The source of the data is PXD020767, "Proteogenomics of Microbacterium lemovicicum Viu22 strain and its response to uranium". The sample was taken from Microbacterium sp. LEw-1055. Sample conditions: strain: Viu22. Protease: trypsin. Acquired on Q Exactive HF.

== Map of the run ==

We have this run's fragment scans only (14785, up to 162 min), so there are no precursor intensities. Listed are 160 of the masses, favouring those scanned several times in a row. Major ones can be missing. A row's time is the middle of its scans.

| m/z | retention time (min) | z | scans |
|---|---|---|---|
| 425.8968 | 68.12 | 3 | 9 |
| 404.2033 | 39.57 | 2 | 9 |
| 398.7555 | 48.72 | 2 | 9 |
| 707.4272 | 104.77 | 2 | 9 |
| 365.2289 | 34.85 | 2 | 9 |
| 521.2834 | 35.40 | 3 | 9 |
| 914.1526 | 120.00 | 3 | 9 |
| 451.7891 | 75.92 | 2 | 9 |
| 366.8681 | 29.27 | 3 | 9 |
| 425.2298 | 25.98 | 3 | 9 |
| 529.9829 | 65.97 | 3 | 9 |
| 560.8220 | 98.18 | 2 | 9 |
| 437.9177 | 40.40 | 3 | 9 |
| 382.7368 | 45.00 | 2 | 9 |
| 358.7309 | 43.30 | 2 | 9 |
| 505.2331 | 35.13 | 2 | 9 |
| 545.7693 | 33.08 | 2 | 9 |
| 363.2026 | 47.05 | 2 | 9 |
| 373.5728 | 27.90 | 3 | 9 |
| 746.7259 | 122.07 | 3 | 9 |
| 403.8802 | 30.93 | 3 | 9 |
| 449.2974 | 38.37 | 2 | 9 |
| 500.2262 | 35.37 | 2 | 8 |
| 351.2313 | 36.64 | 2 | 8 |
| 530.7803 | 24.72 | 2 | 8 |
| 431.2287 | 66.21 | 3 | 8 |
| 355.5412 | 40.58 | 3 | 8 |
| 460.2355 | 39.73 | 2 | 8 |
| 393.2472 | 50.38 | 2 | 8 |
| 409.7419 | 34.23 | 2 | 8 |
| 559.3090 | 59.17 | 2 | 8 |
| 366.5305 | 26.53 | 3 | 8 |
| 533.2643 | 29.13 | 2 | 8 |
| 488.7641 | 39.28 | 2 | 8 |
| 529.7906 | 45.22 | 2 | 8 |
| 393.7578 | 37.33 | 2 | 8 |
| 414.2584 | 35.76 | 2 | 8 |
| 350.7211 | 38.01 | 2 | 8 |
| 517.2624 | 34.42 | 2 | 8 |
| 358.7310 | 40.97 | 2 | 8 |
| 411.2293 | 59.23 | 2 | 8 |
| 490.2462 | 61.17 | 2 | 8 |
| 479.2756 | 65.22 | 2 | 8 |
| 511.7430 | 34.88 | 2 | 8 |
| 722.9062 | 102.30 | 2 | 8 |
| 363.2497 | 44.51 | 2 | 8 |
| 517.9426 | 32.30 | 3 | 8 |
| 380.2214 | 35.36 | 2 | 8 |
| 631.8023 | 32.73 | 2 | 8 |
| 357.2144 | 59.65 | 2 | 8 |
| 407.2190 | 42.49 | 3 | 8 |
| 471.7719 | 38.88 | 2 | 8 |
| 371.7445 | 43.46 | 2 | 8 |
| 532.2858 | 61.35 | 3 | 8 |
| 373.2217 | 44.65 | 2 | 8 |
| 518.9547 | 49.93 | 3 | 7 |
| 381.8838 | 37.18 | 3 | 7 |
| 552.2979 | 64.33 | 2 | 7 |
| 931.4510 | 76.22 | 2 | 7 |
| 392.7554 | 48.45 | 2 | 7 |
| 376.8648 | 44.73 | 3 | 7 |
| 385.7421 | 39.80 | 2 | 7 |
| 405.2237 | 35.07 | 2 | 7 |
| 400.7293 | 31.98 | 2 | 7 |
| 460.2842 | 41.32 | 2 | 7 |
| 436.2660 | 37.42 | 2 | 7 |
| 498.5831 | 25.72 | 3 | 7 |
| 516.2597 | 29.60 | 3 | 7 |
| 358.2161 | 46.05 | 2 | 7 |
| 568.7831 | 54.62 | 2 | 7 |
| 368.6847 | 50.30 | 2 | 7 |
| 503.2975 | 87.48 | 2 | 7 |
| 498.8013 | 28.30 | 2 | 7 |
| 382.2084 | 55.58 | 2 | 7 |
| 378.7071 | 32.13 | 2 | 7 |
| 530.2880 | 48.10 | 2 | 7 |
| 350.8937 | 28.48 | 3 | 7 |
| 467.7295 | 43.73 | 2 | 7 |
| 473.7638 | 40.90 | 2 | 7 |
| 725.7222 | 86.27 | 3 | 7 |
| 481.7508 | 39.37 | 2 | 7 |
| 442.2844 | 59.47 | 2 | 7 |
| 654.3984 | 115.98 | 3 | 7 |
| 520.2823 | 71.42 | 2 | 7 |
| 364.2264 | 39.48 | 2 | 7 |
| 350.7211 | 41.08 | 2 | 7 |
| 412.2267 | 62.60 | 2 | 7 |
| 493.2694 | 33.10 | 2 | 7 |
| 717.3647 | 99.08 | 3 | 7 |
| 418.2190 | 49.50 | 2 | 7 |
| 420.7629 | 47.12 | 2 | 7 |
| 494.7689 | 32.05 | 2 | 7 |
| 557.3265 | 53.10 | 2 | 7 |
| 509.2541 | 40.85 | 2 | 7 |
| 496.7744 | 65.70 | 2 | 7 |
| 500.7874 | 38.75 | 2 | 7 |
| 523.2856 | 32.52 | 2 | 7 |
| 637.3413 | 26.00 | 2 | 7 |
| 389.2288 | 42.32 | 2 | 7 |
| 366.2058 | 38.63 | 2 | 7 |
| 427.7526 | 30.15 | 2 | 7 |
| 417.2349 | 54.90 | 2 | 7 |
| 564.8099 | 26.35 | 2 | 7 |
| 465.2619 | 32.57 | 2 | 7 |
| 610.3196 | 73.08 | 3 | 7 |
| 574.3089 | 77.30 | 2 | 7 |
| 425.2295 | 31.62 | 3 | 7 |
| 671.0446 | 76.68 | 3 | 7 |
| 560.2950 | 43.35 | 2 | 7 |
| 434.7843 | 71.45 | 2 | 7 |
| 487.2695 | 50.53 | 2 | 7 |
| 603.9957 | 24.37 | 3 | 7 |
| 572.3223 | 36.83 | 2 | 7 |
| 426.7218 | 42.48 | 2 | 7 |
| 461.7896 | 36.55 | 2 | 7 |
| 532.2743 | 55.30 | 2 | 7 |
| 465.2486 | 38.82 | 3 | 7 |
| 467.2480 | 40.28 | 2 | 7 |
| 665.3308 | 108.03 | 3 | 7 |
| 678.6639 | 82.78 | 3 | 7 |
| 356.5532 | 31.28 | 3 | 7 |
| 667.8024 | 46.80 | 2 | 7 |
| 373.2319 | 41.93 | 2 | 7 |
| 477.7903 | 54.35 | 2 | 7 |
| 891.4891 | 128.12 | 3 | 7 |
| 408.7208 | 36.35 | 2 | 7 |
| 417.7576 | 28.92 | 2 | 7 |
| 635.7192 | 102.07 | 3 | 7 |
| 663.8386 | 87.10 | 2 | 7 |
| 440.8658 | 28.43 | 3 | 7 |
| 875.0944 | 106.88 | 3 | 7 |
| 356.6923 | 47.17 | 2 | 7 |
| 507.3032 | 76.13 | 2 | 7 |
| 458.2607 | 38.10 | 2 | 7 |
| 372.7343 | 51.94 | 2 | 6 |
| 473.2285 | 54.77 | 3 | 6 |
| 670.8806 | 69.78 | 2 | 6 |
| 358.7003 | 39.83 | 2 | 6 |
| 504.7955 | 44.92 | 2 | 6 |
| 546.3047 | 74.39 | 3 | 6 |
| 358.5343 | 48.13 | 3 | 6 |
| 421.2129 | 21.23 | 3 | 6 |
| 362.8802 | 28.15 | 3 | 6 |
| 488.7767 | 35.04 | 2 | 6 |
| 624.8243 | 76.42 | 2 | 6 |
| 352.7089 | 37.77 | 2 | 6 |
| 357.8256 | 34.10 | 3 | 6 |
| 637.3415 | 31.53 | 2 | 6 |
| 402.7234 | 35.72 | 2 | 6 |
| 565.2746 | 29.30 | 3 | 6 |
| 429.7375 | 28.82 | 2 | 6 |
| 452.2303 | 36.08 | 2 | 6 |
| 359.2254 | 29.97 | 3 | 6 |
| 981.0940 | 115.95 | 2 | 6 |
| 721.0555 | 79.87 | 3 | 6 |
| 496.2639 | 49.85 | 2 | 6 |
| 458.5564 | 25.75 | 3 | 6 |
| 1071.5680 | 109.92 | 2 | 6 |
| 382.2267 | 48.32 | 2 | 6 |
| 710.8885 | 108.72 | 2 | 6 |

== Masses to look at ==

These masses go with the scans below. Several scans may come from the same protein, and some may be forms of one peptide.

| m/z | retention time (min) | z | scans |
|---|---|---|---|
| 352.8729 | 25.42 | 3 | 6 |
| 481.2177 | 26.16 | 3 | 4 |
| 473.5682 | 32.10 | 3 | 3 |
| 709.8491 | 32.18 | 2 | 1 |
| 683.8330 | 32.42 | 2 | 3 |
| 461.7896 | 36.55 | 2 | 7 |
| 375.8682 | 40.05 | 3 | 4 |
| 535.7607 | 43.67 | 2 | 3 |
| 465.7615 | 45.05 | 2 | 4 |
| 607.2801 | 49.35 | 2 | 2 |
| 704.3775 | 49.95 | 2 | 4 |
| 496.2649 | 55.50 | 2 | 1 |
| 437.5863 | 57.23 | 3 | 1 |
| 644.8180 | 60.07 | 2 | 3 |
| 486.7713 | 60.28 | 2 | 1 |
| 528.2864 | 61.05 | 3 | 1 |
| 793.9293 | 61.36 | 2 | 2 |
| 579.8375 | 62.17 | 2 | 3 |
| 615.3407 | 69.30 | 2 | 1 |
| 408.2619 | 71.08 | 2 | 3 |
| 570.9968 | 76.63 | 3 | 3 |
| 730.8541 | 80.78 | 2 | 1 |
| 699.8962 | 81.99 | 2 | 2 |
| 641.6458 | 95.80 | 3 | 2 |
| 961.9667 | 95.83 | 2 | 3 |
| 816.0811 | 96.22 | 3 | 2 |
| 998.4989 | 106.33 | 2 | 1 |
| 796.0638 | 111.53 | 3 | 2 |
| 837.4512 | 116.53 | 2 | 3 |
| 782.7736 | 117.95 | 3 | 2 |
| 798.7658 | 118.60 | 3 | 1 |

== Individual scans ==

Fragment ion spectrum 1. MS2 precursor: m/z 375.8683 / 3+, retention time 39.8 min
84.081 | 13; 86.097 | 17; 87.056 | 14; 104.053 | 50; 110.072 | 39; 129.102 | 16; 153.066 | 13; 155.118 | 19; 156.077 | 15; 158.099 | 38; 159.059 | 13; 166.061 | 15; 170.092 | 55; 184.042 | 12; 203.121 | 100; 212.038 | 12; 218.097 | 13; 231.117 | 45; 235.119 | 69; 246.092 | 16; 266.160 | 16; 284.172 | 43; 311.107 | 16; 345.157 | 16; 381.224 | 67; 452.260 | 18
Rank 1: NMVMVVAPHK, 0.99
Peak assignments: 381.224 (y3+), 104.053 (imm. M), 284.172 (y2+), 110.072 (imm. H), 452.260 (y4+), 246.092 (b2+), 266.160 (y2-H2O+), 345.157 (b3+), 129.102 (y1-H2O+), 87.056 (a1+), 84.081 (imm. K-NH3), 218.097 (a2+)

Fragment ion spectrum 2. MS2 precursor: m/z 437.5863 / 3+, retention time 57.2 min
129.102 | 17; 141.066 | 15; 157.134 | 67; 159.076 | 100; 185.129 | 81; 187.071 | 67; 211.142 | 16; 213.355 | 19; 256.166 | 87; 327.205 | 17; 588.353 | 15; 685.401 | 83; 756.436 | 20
Rank 1: DALAALAPADRVK, 0.90
Peak assignments: 159.076 (a2+), 256.166 (ALA internal), 685.401 (y6+), 185.129 (AL internal), 187.071 (b2+), 157.134 (AL-CO internal), 756.436 (y7+), 129.102 (y1-H2O+), 327.205 (ALAA internal), 588.353 (y5+)

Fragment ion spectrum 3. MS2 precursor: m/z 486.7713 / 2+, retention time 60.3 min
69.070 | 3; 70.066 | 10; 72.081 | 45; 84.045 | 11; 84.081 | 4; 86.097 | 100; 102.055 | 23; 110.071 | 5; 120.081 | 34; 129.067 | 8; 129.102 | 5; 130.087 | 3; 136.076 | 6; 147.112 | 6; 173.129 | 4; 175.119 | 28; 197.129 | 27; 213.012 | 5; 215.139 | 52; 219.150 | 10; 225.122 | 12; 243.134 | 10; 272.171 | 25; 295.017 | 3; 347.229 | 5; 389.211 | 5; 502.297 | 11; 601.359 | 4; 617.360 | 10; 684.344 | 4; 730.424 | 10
Rank 1: ELEVLVDR, 0.99
Peak assignments: 86.097 (imm. L/I), 215.139 (a2+), 72.081 (imm. V), 175.119 (y1+), 102.055 (a1+), 225.122 (b2-H2O+), 502.297 (y4+), 84.045 (imm. E-H2O), 730.424 (y6+), 243.134 (b2+), 389.211 (y3+), 601.359 (y5+)

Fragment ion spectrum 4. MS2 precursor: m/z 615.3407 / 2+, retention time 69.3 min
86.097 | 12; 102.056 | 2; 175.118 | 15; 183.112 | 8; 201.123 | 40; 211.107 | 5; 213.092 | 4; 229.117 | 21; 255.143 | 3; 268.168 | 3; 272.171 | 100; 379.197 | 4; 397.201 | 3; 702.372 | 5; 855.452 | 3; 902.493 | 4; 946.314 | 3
Rank 1: EVVSLTLTDPR, 0.99
Peak assignments: 272.171 (y2+), 201.123 (a2+), 229.117 (b2+), 175.118 (y1+), 86.097 (imm. L/I), 211.107 (b2-H2O+), 702.372 (y6+), 902.493 (y8+), 397.201 (b4-H2O+), 255.143 (y2-NH3+), 102.056 (a1+)

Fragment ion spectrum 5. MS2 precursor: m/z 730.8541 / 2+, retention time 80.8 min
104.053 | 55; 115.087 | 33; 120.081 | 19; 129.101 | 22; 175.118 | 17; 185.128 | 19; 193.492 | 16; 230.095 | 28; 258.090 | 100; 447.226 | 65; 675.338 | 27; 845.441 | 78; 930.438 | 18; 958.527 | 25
Rank 1: GGMPC(+57.02)IGILDSGGAR, 0.90
Peak assignments: 258.090 (PC(+57.02) internal), 845.441 (y9+), 447.226 (y5+), 104.053 (imm. M), 230.095 (PC(+57.02)-CO internal), 675.338 (y7+), 958.527 (y10+), 175.118 (y1+)

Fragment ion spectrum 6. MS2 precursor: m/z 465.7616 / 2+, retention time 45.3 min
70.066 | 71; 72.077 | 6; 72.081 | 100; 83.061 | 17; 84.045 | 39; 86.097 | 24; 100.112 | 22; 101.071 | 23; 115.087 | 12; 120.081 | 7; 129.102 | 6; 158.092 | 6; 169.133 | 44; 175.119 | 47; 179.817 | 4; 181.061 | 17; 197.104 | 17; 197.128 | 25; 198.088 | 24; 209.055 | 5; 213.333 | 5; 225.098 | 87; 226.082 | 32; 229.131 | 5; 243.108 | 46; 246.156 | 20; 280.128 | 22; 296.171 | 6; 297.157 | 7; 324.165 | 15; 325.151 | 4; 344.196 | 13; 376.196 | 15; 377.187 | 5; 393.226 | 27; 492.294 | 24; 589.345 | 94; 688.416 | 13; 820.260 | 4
Rank 1: QNVPVFAR, 0.99
Peak assignments: 72.081 (imm. V), 589.345 (y5+), 225.098 (b2-H2O+), 70.066 (imm. P), 175.119 (y1+), 243.108 (b2+), 169.133 (VP-CO internal), 84.045 (imm. Q-NH3), 226.082 (b2-NH3+), 393.226 (y3+), 197.128 (VP internal), 492.294 (y4+), 101.071 (a1+), 246.156 (y2+), 324.165 (b3-H2O+), 376.196 (y3-NH3+), 344.196 (PVF internal), 688.416 (y6+), 120.081 (imm. F), 158.092 (y1-NH3+), 229.131 (y2-NH3+), 325.151 (b3-NH3+)

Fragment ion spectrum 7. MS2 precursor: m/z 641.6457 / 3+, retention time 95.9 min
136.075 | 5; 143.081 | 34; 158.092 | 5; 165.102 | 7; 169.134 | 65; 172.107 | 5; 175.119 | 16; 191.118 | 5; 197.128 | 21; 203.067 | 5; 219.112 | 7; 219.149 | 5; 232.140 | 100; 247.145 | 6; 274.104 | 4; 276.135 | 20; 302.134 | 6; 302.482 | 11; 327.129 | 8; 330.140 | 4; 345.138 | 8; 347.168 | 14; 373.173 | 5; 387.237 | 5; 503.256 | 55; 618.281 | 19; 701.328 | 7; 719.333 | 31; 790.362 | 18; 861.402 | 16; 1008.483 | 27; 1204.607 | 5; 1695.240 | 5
Rank 1: AASDVFQPVFAATDGVDGR, 0.99
Peak assignments: 232.140 (y2+), 169.134 (PV-CO internal), 503.256 (y5+), 143.081 (b2+), 719.333 (b7+), 1008.483 (y10+), 197.128 (PV internal), 276.135 (FQ internal), 618.281 (y6+), 790.362 (y8+), 175.119 (y1+), 861.402 (y9+), 347.168 (y3+), 345.138 (b4+), 327.129 (b4-H2O+), 219.112 (FA internal), 701.328 (b7-H2O+), 302.134 (SDV internal), 247.145 (VF internal), 219.149 (VF-CO internal), 373.173 (ASDV internal), 191.118 (FA-CO internal), 1204.607 (b12+), 158.092 (y1-NH3+), 203.067 (SD internal), 274.104 (ASD internal), 330.140 (y3-NH3+)

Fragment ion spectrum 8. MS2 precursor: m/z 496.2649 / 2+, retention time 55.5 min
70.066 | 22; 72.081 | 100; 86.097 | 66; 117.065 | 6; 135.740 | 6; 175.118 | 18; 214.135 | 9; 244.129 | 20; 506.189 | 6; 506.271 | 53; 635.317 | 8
Rank 1: SGVIEPFSR, 0.99
Peak assignments: 72.081 (imm. V), 86.097 (imm. L/I), 506.271 (y4+), 70.066 (imm. P), 244.129 (b3+), 175.118 (y1+), 635.317 (y5+), 117.065 (a2+)

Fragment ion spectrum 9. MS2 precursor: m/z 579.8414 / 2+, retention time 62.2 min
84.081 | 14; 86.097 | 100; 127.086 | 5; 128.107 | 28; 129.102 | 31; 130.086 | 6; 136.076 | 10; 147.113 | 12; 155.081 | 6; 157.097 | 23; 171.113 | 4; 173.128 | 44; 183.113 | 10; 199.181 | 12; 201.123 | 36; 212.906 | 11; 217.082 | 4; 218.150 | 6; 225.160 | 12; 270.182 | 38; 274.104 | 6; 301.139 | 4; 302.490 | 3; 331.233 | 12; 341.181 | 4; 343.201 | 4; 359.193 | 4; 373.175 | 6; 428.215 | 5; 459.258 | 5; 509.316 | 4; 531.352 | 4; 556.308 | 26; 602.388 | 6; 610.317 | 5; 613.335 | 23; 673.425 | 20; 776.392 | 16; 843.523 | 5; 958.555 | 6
Rank 1: VTDGIAATVLAK, 0.99
Peak assignments: 86.097 (imm. L/I), 173.128 (a2+), 201.123 (b2+), 129.102 (y1-H2O+), 673.425 (y7+), 84.081 (imm. K-NH3), 147.113 (y1+), 331.233 (y3+), 183.113 (b2-H2O+), 602.388 (y6+), 958.555 (y10+), 274.104 (TDG internal), 373.175 (b4+), 130.086 (y1-NH3+), 218.150 (y2+), 843.523 (y9+), 610.317 (b7-H2O+), 531.352 (y5+), 217.082 (TD internal), 343.201 (AATV internal), 171.113 (GI internal)

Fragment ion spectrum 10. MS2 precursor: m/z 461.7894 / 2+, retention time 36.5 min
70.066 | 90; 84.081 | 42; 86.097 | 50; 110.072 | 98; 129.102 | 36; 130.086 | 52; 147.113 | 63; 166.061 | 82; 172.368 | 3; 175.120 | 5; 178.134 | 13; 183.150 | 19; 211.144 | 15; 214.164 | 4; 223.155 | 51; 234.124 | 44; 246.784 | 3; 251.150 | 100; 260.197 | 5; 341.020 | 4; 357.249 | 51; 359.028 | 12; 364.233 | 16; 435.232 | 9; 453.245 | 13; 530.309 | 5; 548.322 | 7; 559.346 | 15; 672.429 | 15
Rank 1: IHITTPIK, 0.99
Peak assignments: 251.150 (b2+), 110.072 (imm. H), 70.066 (imm. P), 147.113 (y1+), 130.086 (y1-NH3+), 223.155 (a2+), 357.249 (y3+), 86.097 (imm. L/I), 84.081 (imm. K-NH3), 129.102 (y1-H2O+), 183.150 (PI-CO internal), 364.233 (b3+), 211.144 (PI internal), 672.429 (y6+), 559.346 (y5+), 453.245 (HITT internal), 548.322 (b5-H2O+), 260.197 (y2+)

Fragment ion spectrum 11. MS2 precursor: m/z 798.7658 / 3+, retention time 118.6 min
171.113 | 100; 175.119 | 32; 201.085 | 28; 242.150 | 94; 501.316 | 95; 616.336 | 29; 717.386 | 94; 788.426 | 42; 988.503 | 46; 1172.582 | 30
Rank 1: AVAVLQGAHLDALFAEATDAALAR, 0.90
Peak assignments: 171.113 (b2+), 501.316 (y5+), 717.386 (y7+), 242.150 (b3+), 988.503 (y10+), 788.426 (y8+), 175.119 (y1+), 616.336 (y6+), 201.085 (AE internal)

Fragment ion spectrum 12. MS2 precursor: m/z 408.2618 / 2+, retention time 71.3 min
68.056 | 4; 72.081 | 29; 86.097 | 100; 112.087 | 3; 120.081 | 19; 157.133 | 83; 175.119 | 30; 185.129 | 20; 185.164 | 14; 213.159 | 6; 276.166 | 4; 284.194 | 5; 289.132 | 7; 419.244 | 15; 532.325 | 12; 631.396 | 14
Rank 1: AIVLLMR, 0.99
Peak assignments: 86.097 (imm. L/I), 157.133 (a2+), 175.119 (y1+), 72.081 (imm. V), 185.129 (b2+), 419.244 (y3+), 631.396 (y5+), 185.164 (IV-CO internal), 532.325 (y4+), 289.132 (y2-NH3+), 213.159 (IV internal), 284.194 (b3+), 112.087 (imm. R-NH3)

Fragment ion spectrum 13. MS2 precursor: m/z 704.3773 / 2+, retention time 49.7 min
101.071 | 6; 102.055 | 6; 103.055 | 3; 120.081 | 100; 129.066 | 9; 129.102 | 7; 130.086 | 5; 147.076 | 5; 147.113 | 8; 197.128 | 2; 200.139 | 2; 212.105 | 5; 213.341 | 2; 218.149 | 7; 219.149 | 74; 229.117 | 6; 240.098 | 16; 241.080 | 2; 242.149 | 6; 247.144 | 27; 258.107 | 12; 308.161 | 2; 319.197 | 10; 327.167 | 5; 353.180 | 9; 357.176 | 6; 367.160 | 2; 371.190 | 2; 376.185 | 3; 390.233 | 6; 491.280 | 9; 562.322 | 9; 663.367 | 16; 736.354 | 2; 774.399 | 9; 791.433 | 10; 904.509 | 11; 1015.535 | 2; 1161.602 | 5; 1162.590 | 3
Rank 1: FVEQLQTATATAK, 0.99
Peak assignments: 120.081 (imm. F), 219.149 (a2+), 247.144 (b2+), 663.367 (y7+), 240.098 (EQ-H2O internal), 258.107 (EQ internal), 904.509 (y9+), 791.433 (y8+), 319.197 (y3+), 562.322 (y6+), 774.399 (y8-NH3+), 353.180 (EQL-H2O internal), 491.280 (y5+), 147.113 (y1+), 218.149 (y2+), 129.102 (y1-H2O+), 390.233 (y4+), 229.117 (VE internal), 101.071 (imm. Q), 242.149 (QL internal), 357.176 (VEQ internal), 102.055 (imm. E), 1161.602 (y11+), 130.086 (y1-NH3+), 376.185 (b3+), 1015.535 (y10-NH3+), 371.190 (EQL internal), 200.139 (y2-H2O+)

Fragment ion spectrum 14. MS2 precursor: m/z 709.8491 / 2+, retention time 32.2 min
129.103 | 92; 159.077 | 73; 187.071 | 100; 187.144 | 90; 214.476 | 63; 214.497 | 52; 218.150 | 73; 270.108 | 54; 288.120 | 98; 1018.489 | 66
Rank 1: DATIYDRPGPDAK, 0.90
Peak assignments: 187.071 (b2+), 288.120 (b3+), 129.103 (y1-H2O+), 218.150 (y2+), 159.077 (a2+), 1018.489 (y9+), 270.108 (b3-H2O+)

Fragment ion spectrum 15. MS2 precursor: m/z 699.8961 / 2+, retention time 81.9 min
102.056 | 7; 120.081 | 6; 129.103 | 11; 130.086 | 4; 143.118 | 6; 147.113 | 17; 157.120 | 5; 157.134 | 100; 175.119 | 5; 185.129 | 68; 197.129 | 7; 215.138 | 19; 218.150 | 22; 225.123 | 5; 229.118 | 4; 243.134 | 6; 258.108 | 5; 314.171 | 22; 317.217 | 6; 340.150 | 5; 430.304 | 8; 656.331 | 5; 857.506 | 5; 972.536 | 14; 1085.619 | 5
Rank 1: ALEIDAQEVLVAK, 0.99
Peak assignments: 157.134 (a2+), 185.129 (b2+), 314.171 (b3+), 218.150 (y2+), 215.138 (LE-CO internal), 147.113 (y1+), 972.536 (y9+), 129.103 (y1-H2O+), 430.304 (y4+), 102.056 (imm. E), 317.217 (y3+), 243.134 (LE internal), 1085.619 (y10+), 258.108 (QE internal), 225.123 (LE-H2O internal), 857.506 (y8+), 130.086 (y1-NH3+), 229.118 (ID internal)

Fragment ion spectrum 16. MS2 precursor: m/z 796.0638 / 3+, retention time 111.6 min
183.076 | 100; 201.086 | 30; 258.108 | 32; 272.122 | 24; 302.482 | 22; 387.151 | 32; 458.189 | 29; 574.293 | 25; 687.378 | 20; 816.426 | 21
Rank 1: (+42.01)-SAADALTEEERLELELAEQAR, 0.90
Peak assignments: 183.076 (b2-H2O+), 258.108 (EQ internal), 387.151 (b4+), 201.086 (b2+), 458.189 (b5+), 574.293 (y5+), 272.122 (b3+), 816.426 (y7+), 687.378 (y6+)

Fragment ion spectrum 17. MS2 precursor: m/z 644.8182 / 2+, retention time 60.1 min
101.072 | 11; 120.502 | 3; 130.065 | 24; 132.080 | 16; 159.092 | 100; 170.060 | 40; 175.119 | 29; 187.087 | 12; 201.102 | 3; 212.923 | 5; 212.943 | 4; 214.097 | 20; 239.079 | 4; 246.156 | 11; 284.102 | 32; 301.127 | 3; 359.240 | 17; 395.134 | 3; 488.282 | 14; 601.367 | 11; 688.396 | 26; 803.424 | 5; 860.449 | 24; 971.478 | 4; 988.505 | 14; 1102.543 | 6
Rank 1: WNQGDSLELAR, 0.99
Peak assignments: 159.092 (imm. W), 284.102 (b2-NH3+), 175.119 (y1+), 688.396 (y6+), 860.449 (y8+), 359.240 (y3+), 488.282 (y4+), 988.505 (y9+), 246.156 (y2+), 101.072 (imm. Q), 601.367 (y5+), 1102.543 (y10+), 803.424 (y7+), 971.478 (y9-NH3+), 301.127 (b2+)

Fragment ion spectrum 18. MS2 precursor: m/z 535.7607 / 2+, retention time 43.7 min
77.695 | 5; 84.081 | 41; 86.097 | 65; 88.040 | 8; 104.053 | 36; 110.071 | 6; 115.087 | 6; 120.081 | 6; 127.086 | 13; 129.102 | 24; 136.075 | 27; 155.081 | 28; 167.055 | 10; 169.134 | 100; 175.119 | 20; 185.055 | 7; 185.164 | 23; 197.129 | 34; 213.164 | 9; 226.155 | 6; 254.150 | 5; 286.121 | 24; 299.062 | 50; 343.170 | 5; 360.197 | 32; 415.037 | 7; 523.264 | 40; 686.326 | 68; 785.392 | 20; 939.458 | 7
Rank 1: MGPVYYGGAR, 0.99
Peak assignments: 686.326 (y6+), 523.264 (y5+), 104.053 (imm. M), 360.197 (y4+), 136.075 (imm. Y), 286.121 (b3+), 175.119 (y1+), 785.392 (y7+), 939.458 (y9+), 343.170 (y4-NH3+), 254.150 (GPV internal)

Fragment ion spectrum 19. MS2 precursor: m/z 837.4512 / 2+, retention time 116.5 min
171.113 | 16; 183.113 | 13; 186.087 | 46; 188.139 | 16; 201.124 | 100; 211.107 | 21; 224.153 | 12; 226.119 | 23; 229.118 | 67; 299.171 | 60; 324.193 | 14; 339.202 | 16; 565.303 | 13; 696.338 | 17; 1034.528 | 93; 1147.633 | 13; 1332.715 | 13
Rank 1: EVIGQLPQLMAEFAK, 0.90
Peak assignments: 201.124 (a2+), 1034.528 (y9+), 229.118 (b2+), 299.171 (IGQ internal), 186.087 (GQ internal), 226.119 (PQ internal), 211.107 (b2-H2O+), 696.338 (y6+), 171.113 (IG internal), 339.202 (QLP internal), 324.193 (b3-H2O+), 1147.633 (y10+), 565.303 (y5+), 1332.715 (y12+)

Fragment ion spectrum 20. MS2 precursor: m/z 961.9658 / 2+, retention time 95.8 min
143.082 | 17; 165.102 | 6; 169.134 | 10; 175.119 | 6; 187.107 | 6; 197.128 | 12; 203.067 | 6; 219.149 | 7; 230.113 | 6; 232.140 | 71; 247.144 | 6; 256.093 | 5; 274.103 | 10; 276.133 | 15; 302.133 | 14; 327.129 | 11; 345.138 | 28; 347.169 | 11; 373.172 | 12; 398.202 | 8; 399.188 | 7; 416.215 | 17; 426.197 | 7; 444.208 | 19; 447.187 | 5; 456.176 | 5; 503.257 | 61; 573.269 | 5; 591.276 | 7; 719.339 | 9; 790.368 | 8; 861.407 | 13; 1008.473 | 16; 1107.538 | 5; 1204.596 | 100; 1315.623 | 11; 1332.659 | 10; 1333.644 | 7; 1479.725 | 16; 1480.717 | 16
Same neutral mass as scan 7, at another charge and at about the same time. The peaks in common include scan 7's b12+, y1+, y2+, y3+, y5+, y8+, y9+ and y10+.
Rank 1: AASDVFQPVFAATDGVDGR, 0.99
Peak assignments: 1204.596 (b12+), 232.140 (y2+), 503.257 (y5+), 345.138 (b4+), 444.208 (b5+), 143.082 (b2+), 416.215 (a5+), 1480.717 (y14+ iso1), 1008.473 (y10+), 1479.725 (y14+), 276.133 (FQ internal), 302.133 (SDV internal), 861.407 (y9+), 197.128 (PV internal), 373.172 (ASDV internal), 1315.623 (y13-NH3+), 327.129 (b4-H2O+), 347.169 (y3+), 1332.659 (y13+), 169.134 (PV-CO internal), 274.103 (ASD internal), 719.339 (b7+), 790.368 (y8+), 219.149 (VF-CO internal), 426.197 (b5-H2O+), 591.276 (b6+), 247.144 (VF internal), 175.119 (y1+), 230.113 (b3+), 203.067 (SD internal), 256.093 (ASD-H2O internal), 573.269 (b6-H2O+), 1107.538 (y11+)

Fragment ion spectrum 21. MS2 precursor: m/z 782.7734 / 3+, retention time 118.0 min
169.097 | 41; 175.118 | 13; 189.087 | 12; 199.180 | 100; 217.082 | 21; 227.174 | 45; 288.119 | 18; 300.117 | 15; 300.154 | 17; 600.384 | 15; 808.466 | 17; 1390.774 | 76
Rank 1: LLSETEGIIPAIETAHALAGALR, 0.60; something else, 0.40
Peak assignments: 199.180 (a2+), 1390.774 (y14+), 227.174 (b2+), 169.097 (PA internal), 217.082 (SE internal), 288.119 (TEG internal), 808.466 (y8+), 300.154 (EGI internal), 600.384 (y6+), 175.118 (y1+), 189.087 (SE-CO internal)

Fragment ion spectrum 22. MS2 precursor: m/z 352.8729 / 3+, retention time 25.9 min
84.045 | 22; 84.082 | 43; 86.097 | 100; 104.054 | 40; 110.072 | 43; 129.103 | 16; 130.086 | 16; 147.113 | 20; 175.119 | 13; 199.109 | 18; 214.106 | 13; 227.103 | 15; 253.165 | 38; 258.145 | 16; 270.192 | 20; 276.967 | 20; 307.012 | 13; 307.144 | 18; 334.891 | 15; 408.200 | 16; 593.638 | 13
Rank 1: no confident match

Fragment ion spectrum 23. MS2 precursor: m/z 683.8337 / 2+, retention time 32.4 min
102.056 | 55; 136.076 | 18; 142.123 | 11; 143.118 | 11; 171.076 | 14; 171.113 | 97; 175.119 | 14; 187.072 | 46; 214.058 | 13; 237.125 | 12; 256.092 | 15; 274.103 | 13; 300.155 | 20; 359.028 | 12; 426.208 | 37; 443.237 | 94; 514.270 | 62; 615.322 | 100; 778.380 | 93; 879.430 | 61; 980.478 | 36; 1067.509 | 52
Rank 1: IGESTTYTAPNGR, 0.99
Peak assignments: 615.322 (y6+), 171.113 (b2+), 443.237 (y4+), 778.380 (y7+), 514.270 (y5+), 879.430 (y8+), 102.056 (imm. E), 1067.509 (y10+), 187.072 (GE internal), 426.208 (y4-NH3+), 980.478 (y9+), 300.155 (b3+), 136.076 (imm. Y), 256.092 (GES-H2O internal), 175.119 (y1+), 274.103 (GES internal), 143.118 (a2+)

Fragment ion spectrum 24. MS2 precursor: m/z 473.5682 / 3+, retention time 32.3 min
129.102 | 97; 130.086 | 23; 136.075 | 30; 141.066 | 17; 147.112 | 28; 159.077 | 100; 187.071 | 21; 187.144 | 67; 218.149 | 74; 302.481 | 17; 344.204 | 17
Rank 1: DATIYDRPGPDAK, 0.90
Peak assignments: 159.077 (a2+), 129.102 (y1-H2O+), 218.149 (y2+), 136.075 (imm. Y), 147.112 (y1+), 130.086 (y1-NH3+), 187.071 (b2+)

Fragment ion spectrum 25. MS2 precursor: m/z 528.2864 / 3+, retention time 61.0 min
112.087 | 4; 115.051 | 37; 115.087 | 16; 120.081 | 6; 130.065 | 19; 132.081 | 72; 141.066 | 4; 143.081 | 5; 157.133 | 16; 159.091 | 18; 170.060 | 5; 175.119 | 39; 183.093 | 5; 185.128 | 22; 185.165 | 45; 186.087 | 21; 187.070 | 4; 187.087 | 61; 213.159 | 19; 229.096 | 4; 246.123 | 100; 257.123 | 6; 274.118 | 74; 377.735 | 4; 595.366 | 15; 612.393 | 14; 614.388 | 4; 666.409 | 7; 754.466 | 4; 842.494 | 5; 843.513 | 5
Rank 1: SWLAANADAAPALRR, 0.90
Peak assignments: 246.123 (a2+), 274.118 (b2+), 175.119 (y1+), 185.128 (LA internal), 186.087 (AN internal), 159.091 (imm. W), 157.133 (LA-CO internal), 115.087 (AA-CO internal), 595.366 (y5-NH3+), 612.393 (y5+), 666.409 (y6-NH3+), 257.123 (AAN internal), 143.081 (AA internal), 754.466 (y7+), 187.070 (AD internal), 112.087 (imm. R-NH3), 377.735 (y7++)

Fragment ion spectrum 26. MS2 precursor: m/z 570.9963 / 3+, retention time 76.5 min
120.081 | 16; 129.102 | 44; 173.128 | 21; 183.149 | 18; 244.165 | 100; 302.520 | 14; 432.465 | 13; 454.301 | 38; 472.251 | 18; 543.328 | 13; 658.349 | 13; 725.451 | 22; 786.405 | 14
Rank 1: RVESVSQSLASLPIPK, 0.90
Peak assignments: 244.165 (y2+), 129.102 (y1-H2O+), 454.301 (y4+), 725.451 (y7+), 472.251 (b4+), 120.081 (b2-NH3++), 786.405 (b7+), 658.349 (b6+)

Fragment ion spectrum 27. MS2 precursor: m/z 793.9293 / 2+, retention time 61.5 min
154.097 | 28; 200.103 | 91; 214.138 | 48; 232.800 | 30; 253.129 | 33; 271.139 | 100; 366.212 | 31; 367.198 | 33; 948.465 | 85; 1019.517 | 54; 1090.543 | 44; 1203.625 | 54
Rank 1: QAAILAAGGSITQETR, 0.90
Peak assignments: 271.139 (b3+), 200.103 (b2+), 948.465 (y9+), 1203.625 (y12+), 1019.517 (y10+), 1090.543 (y11+), 253.129 (b3-H2O+), 367.198 (b4-NH3+), 366.212 (b4-H2O+)

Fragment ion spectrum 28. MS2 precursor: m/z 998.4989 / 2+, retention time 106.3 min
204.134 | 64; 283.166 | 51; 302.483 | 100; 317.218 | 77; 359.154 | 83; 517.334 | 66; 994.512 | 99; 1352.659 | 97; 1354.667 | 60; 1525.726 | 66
Rank 1: LDSGVTAGDSVSGAFDSLLGK, 0.90
Peak assignments: 994.512 (y10+), 1352.659 (y14+), 359.154 (DSGV internal), 317.218 (y3+), 517.334 (y5+), 204.134 (y2+)

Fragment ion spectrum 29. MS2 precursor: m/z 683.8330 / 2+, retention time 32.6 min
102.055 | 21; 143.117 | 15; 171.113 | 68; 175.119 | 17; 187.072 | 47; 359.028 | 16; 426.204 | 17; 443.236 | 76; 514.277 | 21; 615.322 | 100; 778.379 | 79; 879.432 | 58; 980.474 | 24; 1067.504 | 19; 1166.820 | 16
Same precursor as scan 23 and at about the same time. Recurring here: scan 23's y1+, y4+, y5+, y6+, y7+, y8+, y9+ and y10+.
Rank 1: IGESTTYTAPNGR, 0.99
Peak assignments: 615.322 (y6+), 778.379 (y7+), 443.236 (y4+), 171.113 (b2+), 879.432 (y8+), 187.072 (GE internal), 980.474 (y9+), 514.277 (y5+), 102.055 (imm. E), 1067.504 (y10+), 175.119 (y1+), 426.204 (y4-NH3+), 143.117 (a2+)

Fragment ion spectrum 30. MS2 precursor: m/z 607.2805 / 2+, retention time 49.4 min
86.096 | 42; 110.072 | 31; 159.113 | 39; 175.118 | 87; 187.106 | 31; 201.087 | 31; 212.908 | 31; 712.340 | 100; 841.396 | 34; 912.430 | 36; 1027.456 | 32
Rank 1: VSDAESFAMTR, 0.99
Peak assignments: 712.340 (y6+), 175.118 (y1+), 159.113 (a2+), 912.430 (y8+), 841.396 (y7+), 1027.456 (y9+), 187.106 (b2+), 201.087 (AE internal)

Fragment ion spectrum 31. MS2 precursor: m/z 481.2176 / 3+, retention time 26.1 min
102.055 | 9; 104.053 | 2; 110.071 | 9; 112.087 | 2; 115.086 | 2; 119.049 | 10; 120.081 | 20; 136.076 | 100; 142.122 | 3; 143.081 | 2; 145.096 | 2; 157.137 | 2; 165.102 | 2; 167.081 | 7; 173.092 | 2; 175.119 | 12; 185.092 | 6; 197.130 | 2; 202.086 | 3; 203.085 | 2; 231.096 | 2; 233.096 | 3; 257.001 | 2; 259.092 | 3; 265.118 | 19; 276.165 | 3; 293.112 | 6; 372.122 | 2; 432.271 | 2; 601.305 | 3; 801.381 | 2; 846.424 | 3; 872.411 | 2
Rank 1: YEEMAAEADRTR, 0.90
Peak assignments: 136.076 (imm. Y), 265.118 (a2+), 175.119 (y1+), 102.055 (imm. E), 293.112 (b2+), 259.092 (EE internal), 601.305 (y5-NH3+), 276.165 (y2+), 104.053 (imm. M), 115.086 (AA-CO internal), 203.085 (MA internal), 872.411 (y8-NH3+), 231.096 (EE-CO internal), 432.271 (y3+), 143.081 (AA internal), 112.087 (imm. R-NH3), 801.381 (y7-NH3+)

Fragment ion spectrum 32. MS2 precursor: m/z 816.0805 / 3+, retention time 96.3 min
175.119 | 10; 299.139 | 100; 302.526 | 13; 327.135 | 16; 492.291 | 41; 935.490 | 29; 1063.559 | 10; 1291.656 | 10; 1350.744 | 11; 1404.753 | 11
Rank 1: YYADSSNLKLDIQSGAIDVAFR, 0.90
Peak assignments: 299.139 (a2+), 492.291 (y4+), 935.490 (y9+), 327.135 (b2+), 1404.753 (y13+), 1063.559 (y10+), 1291.656 (y12+), 175.119 (y1+)

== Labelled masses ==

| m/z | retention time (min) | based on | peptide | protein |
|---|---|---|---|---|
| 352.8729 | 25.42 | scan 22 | unknown | - |
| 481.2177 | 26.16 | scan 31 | YEEMAAEADRTR | - |
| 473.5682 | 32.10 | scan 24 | DATIYDRPGPDAK | - |
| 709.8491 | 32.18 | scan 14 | DATIYDRPGPDAK | - |
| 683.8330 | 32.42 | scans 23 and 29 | IGESTTYTAPNGR | - |
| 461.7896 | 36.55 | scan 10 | IHITTPIK | - |
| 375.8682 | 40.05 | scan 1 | NMVMVVAPHK | infC |
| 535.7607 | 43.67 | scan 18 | MGPVYYGGAR | - |
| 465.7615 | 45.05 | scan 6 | QNVPVFAR | - |
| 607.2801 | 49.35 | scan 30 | VSDAESFAMTR | Cystathionine beta-synthase (A0A147F9A3) |
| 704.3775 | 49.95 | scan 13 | FVEQLQTATATAK | - |
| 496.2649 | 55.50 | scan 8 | SGVIEPFSR | - |
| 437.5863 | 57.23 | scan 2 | DALAALAPADRVK | - |
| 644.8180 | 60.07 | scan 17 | WNQGDSLELAR | - |
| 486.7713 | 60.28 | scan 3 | ELEVLVDR | - |
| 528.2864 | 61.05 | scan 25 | SWLAANADAAPALRR | - |
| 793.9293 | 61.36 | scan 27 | QAAILAAGGSITQETR | - |
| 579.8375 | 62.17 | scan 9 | VTDGIAATVLAK | Cystathionine beta-synthase (A0A147F9A3) |
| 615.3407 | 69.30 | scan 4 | EVVSLTLTDPR | N-dimethylarginine dimethylaminohydrolase (A0A2T7W0Y0) |
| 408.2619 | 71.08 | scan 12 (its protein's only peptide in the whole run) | AIVLLMR | Cytochrome bc1 complex Rieske iron-sulfur subunit (A0A2T7WXB2) (rests on one peptide) |
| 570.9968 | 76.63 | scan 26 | RVESVSQSLASLPIPK | - |
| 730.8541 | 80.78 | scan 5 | GGMPC(+57.02)IGILDSGGAR | Acyl-CoA carboxylase subunit beta (A0AAJ5VDB9) |
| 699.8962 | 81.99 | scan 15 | ALEIDAQEVLVAK | - |
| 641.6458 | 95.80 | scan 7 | AASDVFQPVFAATDGVDGR | - |
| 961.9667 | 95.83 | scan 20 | AASDVFQPVFAATDGVDGR | - |
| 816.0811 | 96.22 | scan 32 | YYADSSNLKLDIQSGAIDVAFR | - |
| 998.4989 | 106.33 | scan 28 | LDSGVTAGDSVSGAFDSLLGK | - |
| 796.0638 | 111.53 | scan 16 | (+42.01)-SAADALTEEERLELELAEQAR | - |
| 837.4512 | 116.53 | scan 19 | EVIGQLPQLMAEFAK | - |
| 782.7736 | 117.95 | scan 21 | LLSETEGIIPAIETAHALAGALR (uncertain) | - |
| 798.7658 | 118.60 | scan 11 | AVAVLQGAHLDALFAEATDAALAR | - |

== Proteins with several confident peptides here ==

- Scans 9 and 30: 2 peptides of Cystathionine beta-synthase (RSA3_06375, A0A147F9A3, Microbacterium testaceum). These scans cover residues 22-33 and 246-256 of its 334 residues.